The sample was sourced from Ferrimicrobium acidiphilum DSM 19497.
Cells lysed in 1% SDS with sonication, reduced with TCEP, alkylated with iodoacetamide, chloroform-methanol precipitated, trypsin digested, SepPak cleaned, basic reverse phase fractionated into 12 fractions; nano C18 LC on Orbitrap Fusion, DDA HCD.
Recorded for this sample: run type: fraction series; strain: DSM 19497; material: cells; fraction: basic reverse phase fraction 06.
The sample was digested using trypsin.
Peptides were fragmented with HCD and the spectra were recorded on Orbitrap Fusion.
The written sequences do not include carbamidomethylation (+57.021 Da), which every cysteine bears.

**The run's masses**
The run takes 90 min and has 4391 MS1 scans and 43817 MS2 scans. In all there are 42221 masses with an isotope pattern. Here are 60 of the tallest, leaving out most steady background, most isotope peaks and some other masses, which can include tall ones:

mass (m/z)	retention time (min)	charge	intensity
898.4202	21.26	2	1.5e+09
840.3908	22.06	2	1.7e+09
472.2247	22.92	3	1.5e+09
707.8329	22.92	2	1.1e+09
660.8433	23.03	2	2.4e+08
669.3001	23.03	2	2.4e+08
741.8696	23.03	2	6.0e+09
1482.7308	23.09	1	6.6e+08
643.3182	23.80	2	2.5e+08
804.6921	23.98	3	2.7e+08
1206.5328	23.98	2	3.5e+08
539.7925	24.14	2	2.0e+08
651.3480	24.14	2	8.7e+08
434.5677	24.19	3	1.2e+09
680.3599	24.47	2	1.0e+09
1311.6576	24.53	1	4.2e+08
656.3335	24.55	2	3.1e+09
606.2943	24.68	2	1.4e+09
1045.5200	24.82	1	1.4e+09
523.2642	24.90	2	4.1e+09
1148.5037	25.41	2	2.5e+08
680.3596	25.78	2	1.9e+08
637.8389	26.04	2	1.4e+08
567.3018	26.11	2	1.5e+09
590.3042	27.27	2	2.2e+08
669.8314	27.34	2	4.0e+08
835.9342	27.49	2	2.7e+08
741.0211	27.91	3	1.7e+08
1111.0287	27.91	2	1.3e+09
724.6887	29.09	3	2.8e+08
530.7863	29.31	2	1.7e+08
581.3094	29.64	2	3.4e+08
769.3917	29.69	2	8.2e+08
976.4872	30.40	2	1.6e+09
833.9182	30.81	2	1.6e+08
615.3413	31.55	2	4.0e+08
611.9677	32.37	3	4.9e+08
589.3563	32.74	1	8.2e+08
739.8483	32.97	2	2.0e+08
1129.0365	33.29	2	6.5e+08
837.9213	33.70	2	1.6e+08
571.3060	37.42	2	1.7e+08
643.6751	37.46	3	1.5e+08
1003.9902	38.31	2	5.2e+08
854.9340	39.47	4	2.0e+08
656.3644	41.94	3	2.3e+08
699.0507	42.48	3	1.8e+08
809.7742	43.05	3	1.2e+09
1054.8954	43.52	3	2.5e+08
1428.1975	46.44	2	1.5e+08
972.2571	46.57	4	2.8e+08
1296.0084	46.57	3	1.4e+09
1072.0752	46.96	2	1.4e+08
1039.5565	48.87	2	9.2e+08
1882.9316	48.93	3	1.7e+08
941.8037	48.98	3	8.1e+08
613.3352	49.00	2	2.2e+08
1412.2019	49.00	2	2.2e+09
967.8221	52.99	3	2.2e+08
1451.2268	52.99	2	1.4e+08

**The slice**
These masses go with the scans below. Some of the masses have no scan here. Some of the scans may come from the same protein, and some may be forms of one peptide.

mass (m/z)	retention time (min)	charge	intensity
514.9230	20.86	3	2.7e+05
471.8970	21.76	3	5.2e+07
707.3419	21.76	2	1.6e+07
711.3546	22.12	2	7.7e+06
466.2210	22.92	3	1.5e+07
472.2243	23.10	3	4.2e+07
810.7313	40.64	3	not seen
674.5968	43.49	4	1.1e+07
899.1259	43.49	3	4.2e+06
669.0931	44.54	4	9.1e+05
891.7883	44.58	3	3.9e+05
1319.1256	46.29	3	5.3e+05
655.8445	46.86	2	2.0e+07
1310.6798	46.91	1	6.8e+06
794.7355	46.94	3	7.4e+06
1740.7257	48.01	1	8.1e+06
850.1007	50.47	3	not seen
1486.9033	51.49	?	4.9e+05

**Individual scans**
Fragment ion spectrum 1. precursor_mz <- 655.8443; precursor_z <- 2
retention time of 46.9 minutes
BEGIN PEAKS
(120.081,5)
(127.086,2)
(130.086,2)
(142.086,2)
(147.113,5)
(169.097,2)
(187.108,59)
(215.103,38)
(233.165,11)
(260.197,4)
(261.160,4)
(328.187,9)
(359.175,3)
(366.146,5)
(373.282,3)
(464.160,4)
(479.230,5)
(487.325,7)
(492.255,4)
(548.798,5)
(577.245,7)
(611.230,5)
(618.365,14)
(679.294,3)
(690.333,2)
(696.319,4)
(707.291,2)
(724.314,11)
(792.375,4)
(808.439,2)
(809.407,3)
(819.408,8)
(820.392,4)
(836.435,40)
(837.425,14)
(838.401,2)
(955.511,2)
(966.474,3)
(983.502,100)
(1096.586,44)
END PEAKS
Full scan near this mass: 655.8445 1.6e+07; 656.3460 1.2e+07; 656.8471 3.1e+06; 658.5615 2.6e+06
Peaks accounted for:
  147.113 y1
  260.197 y2
  373.282 y3
  487.325 y4
  618.365 y5
  836.435 y6
  983.502 y7
  492.255 y7^2
  1096.586 y8
  548.798 y8^2
  215.103 b2
  328.187 b3
  130.086 y1-NH3
  819.408 y6-NH3
  966.474 y7-NH3
  187.108 a2
  233.165 int IF-CO
  261.160 int IF
  359.175 int MNL
  366.146 int FW[Dioxidation]
  464.160 int W[Dioxidation]MN
  479.230 int IFW[Dioxidation]
  577.245 int W[Dioxidation]MNL
  611.230 int FW[Dioxidation]MN
  120.081 F immonium
Peptide call: DVIFW[Dioxidation]MNLLK (prob. 90%)

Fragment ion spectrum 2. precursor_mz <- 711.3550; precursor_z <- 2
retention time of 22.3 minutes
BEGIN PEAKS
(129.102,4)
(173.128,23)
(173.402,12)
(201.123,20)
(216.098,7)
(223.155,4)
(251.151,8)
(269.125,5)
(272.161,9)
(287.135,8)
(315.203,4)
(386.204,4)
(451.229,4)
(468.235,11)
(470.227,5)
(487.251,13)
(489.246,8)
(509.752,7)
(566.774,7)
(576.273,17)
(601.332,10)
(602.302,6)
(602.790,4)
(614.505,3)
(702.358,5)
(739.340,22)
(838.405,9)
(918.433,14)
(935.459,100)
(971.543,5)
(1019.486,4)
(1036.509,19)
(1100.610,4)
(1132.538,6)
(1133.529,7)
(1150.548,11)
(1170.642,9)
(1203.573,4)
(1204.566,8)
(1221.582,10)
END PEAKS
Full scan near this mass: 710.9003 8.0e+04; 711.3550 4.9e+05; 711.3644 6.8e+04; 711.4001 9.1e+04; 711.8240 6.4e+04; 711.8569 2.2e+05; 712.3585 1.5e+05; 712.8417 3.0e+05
Peaks accounted for:
  489.246 y4
  576.273 y5
  739.340 y6
  838.405 y7
  935.459 y8
  468.235 y8^2
  1036.509 y9
  1150.548 y10
  1221.582 y11
  201.123 b2
  272.161 b3
  386.204 b4
  487.251 b5
  129.102 y1-H2O
  918.433 y8-NH3
  1019.486 y9-NH3
  509.752 y9-H2O^2
  1132.538 y10-H2O
  1133.529 y10-NH3
  566.774 y10-H2O^2
  1203.573 y11-H2O
  1204.566 y11-NH3
  602.790 y11-NH3^2
  470.227 b5-NH3
  173.128 a2
  702.358 precursor-H2O^2
  216.098 int NT
  269.125 int ANT-H2O
  287.135 int ANT
Peptide call: SLANTPVYSNNNK (prob. 99%)

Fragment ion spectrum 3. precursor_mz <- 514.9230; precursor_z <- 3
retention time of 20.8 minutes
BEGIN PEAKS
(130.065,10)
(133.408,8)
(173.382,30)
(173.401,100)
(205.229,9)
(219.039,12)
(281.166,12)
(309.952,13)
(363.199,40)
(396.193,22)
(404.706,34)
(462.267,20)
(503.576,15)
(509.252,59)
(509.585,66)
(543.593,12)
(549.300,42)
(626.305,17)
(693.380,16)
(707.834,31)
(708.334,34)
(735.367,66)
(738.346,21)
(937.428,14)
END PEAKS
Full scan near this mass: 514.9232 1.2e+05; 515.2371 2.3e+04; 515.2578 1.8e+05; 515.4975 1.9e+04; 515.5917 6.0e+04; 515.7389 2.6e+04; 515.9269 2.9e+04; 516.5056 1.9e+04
Peaks accounted for:
  363.199 y3
  462.267 y4
  549.300 y5
  735.367 y7
  937.428 y9
  626.305 y11^2
  707.834 y12^2
  693.380 b5
  404.706 b6^2
  396.193 b6-NH3^2
  509.252 precursor-NH3^3
  509.585 precursor-NH3^3 isotope
  708.334 y12^2 isotope
Peptide call: KYKWSN[Deamidated]GESVTSR (prob. 98%)

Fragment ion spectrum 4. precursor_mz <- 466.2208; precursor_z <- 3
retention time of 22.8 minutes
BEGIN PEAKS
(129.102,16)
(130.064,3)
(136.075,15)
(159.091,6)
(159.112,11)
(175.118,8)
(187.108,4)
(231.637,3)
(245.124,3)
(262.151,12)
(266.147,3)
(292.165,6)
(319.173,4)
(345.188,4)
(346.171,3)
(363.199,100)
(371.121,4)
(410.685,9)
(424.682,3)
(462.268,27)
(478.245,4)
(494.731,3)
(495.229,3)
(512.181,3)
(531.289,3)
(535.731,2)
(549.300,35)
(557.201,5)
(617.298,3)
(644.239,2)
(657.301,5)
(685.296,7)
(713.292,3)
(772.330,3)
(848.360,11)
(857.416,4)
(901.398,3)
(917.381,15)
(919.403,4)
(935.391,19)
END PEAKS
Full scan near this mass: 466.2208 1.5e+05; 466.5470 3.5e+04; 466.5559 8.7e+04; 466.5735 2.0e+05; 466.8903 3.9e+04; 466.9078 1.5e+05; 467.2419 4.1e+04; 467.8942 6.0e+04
Relative to scan 3, this peptide measures about 146.11 Da lighter. Shared peaks include scan 3's y3, y4 and y5.
Peaks accounted for:
  175.118 y1
  262.151 y2
  363.199 y3
  462.268 y4
  231.637 y4^2
  549.300 y5
  919.403 y9
  617.298 y11^2
  292.165 b2
  478.245 b3
  848.360 b7
  424.682 b7^2
  935.391 b8
  245.124 y2-NH3
  345.188 y3-H2O
  346.171 y3-NH3
  531.289 y5-H2O
  266.147 y5-H2O^2
  901.398 y9-H2O
  917.381 b8-H2O
  159.112 int SV-CO
  187.108 int SV
  371.121 int SN[Ammonia-loss]GE
  136.075 Y immonium
  159.091 W immonium
Peptide call: YKWSN[Ammonia-loss]GESVTSR (prob. 70%) / none of these (prob. 30%)

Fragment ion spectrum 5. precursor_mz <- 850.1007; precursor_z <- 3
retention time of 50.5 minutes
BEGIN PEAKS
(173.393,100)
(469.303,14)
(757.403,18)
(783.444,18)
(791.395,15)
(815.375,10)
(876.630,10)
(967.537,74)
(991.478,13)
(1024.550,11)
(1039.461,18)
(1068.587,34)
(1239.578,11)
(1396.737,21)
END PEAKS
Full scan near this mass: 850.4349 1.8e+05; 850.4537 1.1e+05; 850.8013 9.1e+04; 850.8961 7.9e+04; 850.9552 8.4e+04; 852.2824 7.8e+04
Peaks accounted for:
  757.403 y6
  967.537 y8
  1068.587 y9
  1396.737 y12
  1039.461 b8
  1239.578 b10
Peptide call: PTWFTYNELSQITPLPIAWDR (prob. 90%)

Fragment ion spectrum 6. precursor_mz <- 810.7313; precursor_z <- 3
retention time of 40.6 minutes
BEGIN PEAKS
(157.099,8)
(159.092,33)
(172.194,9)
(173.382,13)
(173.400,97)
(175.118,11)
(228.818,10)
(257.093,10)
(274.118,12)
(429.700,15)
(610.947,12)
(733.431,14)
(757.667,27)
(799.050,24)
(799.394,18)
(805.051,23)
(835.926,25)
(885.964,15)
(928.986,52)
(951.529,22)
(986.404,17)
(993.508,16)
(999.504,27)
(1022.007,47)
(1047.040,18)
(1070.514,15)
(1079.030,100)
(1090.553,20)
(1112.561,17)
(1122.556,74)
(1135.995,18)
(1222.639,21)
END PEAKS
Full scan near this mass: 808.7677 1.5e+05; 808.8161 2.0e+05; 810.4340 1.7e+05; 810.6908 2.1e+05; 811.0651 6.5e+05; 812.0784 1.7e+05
Peaks accounted for:
  999.504 y7
  1112.561 y8
  835.926 y13^2
  928.986 y15^2
  993.508 y16^2
  1022.007 y17^2
  1079.030 y18^2
  1122.556 y19^2
  274.118 b2
  1047.040 y18-CH4SO^2
  1070.514 y18-NH3^2
  1090.553 y19-CH4SO^2
  805.051 precursor-NH3^3
  159.092 W immonium
Peptide call: WSNGESVTSRDVIFW[Dioxidation]M[Oxidation]NLLK (prob. 35%) / none of these (prob. 65%)

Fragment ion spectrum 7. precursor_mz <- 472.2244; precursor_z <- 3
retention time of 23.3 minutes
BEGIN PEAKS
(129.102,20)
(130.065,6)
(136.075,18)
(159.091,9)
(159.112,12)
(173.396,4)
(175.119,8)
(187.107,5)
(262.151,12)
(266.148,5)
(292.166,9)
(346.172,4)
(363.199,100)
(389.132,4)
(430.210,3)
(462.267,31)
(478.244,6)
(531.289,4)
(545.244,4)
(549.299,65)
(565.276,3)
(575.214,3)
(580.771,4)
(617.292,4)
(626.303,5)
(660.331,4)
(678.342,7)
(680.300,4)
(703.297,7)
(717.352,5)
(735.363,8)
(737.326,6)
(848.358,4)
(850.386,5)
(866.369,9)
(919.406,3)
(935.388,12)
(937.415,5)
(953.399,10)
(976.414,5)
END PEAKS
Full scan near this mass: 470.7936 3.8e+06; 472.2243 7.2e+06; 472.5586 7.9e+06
Compared with scan 3, the neutral mass is about 128.10 Da lighter. Recurring here: scan 3's y3, y4, y5, y7, y9 and y11^2. Moved by the same mass: that scan's b5 to 565.276 (b4 here).
Peaks accounted for:
  175.119 y1
  262.151 y2
  363.199 y3
  462.267 y4
  549.299 y5
  678.342 y6
  735.363 y7
  850.386 y8
  937.415 y9
  626.303 y11^2
  292.166 b2
  478.244 b3
  565.276 b4
  680.300 b5
  737.326 b6
  866.369 b7
  953.399 b8
  346.172 y3-NH3
  531.289 y5-H2O
  266.148 y5-H2O^2
  660.331 y6-H2O
  717.352 y7-H2O
  919.406 y9-H2O
  617.292 y11-H2O^2
  848.358 b7-H2O
  935.388 b8-H2O
  159.112 int SV-CO
  187.107 int SV
  389.132 int SN[Deamidated]GE
  136.075 Y immonium
  159.091 W immonium
Peptide call: YKWSN[Deamidated]GESVTSR (prob. 99%)

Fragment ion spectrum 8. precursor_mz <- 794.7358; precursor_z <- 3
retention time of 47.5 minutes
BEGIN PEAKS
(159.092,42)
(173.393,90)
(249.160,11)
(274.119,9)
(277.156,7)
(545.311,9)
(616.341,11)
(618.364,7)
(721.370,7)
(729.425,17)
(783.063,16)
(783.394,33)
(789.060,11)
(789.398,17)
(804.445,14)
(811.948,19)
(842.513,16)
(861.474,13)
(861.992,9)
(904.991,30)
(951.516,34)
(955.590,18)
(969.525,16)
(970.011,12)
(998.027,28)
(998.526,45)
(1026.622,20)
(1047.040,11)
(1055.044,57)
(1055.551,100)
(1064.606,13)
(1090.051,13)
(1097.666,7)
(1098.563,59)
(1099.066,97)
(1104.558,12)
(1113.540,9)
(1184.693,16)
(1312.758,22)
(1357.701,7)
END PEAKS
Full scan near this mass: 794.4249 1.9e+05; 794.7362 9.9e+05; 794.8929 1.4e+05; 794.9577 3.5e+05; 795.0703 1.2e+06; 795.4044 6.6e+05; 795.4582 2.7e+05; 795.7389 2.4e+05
Peaks accounted for:
  618.364 y5
  804.445 y6
  951.516 y7
  1064.606 y8
  811.948 y13^2
  861.474 y14^2
  904.991 y15^2
  969.525 y16^2
  998.027 y17^2
  1055.044 y18^2
  1098.563 y19^2
  274.119 b2
  1090.051 y19-NH3^2
  789.060 precursor-NH3^3
  159.092 W immonium
  789.398 precursor-NH3^3 isotope
  998.526 y17^2 isotope
  1055.551 y18^2 isotope
  1099.066 y19^2 isotope
Peptide call: WSNGESVTSRDVIFWMNLLK (prob. 99%)

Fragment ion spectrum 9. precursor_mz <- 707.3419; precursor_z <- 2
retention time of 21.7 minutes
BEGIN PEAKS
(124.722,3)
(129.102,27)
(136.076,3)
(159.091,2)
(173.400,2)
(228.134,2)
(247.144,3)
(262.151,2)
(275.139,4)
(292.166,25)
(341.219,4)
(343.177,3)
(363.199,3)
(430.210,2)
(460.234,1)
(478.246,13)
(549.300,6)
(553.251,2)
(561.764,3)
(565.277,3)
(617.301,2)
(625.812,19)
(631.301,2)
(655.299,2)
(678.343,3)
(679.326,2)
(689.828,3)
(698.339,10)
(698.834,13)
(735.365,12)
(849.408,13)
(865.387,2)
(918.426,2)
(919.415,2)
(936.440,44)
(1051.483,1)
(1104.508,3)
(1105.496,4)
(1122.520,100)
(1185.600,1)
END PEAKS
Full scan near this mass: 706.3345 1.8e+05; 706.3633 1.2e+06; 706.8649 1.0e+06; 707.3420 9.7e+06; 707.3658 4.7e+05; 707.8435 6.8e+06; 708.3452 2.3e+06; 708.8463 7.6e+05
Against scan 7, the neutral mass is about 0.98 Da lighter. Recurring here: scan 7's b2, b3, b4, y2, y3, y5, y6 and y7. Shifted by that mass, divided by the ion's charge: that scan's b5 to 679.326, b7 to 865.387, y8 to 849.408, y9 to 936.440, y11^2 to 625.812.
Peaks accounted for:
  262.151 y2
  363.199 y3
  549.300 y5
  678.343 y6
  735.365 y7
  849.408 y8
  936.440 y9
  1122.520 y10
  561.764 y10^2
  625.812 y11^2
  292.166 b2
  478.246 b3
  565.277 b4
  679.326 b5
  865.387 b7
  1051.483 b9
  918.426 y9-H2O
  919.415 y9-NH3
  1104.508 y10-H2O
  1105.496 y10-NH3
  553.251 y10-NH3^2
  617.301 y11-NH3^2
  275.139 b2-NH3
  460.234 b3-H2O
  698.339 precursor-H2O^2
  698.834 precursor-NH3^2
  136.076 Y immonium
  159.091 W immonium
Peptide call: YKWSNGESVTSR (prob. 99%)

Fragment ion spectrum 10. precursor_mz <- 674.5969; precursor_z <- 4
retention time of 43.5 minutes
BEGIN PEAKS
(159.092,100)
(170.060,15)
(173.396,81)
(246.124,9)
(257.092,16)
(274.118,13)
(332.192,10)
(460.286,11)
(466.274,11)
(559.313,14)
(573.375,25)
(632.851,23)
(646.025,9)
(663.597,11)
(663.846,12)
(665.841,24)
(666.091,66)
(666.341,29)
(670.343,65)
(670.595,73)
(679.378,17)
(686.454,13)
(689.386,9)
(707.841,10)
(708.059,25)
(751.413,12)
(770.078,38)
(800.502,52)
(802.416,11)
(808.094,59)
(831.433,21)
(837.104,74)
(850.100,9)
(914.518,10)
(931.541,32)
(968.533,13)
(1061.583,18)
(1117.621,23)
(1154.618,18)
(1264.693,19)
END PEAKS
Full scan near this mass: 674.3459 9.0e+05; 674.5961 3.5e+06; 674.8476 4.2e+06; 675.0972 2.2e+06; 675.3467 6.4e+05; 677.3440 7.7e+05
Relative to scan 8, the neutral mass is about 313.17 Da heavier. Recurring here: scan 8's b2. Shifted by that mass, divided by the ion's charge: that scan's y5 to 931.541 (y8 here), y6 to 1117.621 (y9 here), y7 to 1264.693 (y10 here), y13^2 to 968.533 (y16^2 here), y15^2 to 1061.583 (y18^2 here).
Peaks accounted for:
  332.192 y3
  460.286 y4
  573.375 y5
  686.454 y6
  800.502 y7
  931.541 y8
  466.274 y8^2
  1117.621 y9
  559.313 y9^2
  1264.693 y10
  632.851 y10^2
  689.386 y11^2
  968.533 y16^2
  646.025 y16^3
  1061.583 y18^2
  708.059 y18^3
  1154.618 y20^2
  770.078 y20^3
  808.094 y21^3
  837.104 y22^3
  274.118 b2
  914.518 y8-NH3
  707.841 b13-NH3^2
  246.124 a2
  670.343 precursor-NH3^4
  159.092 W immonium
  670.595 precursor-NH3^4 isotope
Peptide call: WSNGESVTSRDVIFWMNLLKANK (prob. 99%)

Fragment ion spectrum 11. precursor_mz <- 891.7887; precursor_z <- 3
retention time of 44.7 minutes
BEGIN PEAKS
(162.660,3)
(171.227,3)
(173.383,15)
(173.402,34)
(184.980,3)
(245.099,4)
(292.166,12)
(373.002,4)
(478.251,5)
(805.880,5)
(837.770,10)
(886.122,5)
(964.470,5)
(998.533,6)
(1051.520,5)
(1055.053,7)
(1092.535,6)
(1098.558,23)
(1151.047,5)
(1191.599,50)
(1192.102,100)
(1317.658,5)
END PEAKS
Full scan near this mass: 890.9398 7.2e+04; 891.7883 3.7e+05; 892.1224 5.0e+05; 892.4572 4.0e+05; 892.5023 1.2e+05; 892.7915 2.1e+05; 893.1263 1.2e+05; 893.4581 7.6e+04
Compared with scan 9, the neutral mass is about 1259.68 Da heavier. The peaks in common include scan 9's b2 and b3. Moved by the same mass, divided by the ion's charge: that scan's y10^2 to 1191.599 (y20^2 here).
Peaks accounted for:
  1055.053 y18^2
  1098.558 y19^2
  1191.599 y20^2
  292.166 b2
  478.251 b3
  1151.047 b19^2
  886.122 precursor-NH3^3
  1192.102 y20^2 isotope
Peptide call: YKWSNGESVTSRDVIFWMNLLK (prob. 60%) / none of these (prob. 40%)

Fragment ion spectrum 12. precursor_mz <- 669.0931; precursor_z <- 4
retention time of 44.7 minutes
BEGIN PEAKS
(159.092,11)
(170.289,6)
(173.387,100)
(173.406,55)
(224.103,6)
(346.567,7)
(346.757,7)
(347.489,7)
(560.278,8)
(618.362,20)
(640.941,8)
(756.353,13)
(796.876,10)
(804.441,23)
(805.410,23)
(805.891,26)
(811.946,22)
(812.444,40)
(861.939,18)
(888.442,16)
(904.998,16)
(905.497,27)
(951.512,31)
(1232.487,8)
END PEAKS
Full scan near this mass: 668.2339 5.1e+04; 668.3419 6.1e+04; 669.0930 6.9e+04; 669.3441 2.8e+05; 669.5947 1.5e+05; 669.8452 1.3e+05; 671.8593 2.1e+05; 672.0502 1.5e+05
Relative to scan 8, the neutral mass is about 291.16 Da heavier. The peaks in common include that scan's y5, y6, y7, y13^2 and y15^2.
Peaks accounted for:
  618.362 y5
  804.441 y6
  951.512 y7
  811.946 y13^2
  904.998 y15^2
  861.939 b15^2
  796.876 b14-NH3^2
  159.092 W immonium
  812.444 y13^2 isotope
  905.497 y15^2 isotope
Peptide call: YKWSNGESVTSRDVIFWMNLLK (prob. 60%) / none of these (prob. 40%)

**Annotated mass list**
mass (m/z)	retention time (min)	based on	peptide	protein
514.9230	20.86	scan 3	KYKWSN[Deamidated]GESVTSR	oppA
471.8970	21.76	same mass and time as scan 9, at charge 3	YKWSNGESVTSR	oppA
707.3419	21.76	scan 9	YKWSNGESVTSR	oppA
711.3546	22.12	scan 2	SLANTPVYSNNNK	oppA
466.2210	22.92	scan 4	YKWSN[Ammonia-loss]GESVTSR (uncertain)	oppA, if the peptide is right
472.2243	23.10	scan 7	YKWSN[Deamidated]GESVTSR	oppA
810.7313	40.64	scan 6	WSNGESVTSRDVIFW[Dioxidation]M[Oxidation]NLLK (only a guess)	oppA, if the peptide is right
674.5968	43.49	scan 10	WSNGESVTSRDVIFWMNLLKANK	oppA
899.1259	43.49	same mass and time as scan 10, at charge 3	WSNGESVTSRDVIFWMNLLKANK	oppA
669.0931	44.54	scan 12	YKWSNGESVTSRDVIFWMNLLK (uncertain)	oppA, if the peptide is right
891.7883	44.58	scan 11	YKWSNGESVTSRDVIFWMNLLK (uncertain)	oppA, if the peptide is right
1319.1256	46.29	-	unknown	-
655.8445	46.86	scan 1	DVIFW[Dioxidation]MNLLK	oppA
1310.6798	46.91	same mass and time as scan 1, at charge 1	DVIFW[Dioxidation]MNLLK	oppA
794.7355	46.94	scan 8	WSNGESVTSRDVIFWMNLLK	oppA
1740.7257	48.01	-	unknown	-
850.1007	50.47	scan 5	PTWFTYNELSQITPLPIAWDR	oppA
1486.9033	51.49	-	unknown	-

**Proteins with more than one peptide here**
- Scans 1, 2, 3, 5, 7, 8, 9 and 10: 7 peptides of Periplasmic oligopeptide-binding protein (oppA, A0A0D8FXN5). These scans cover residues 113-125, 133-158 and 194-214 of its 626 residues. Scans 4, 6, 11 and 12 may belong here too.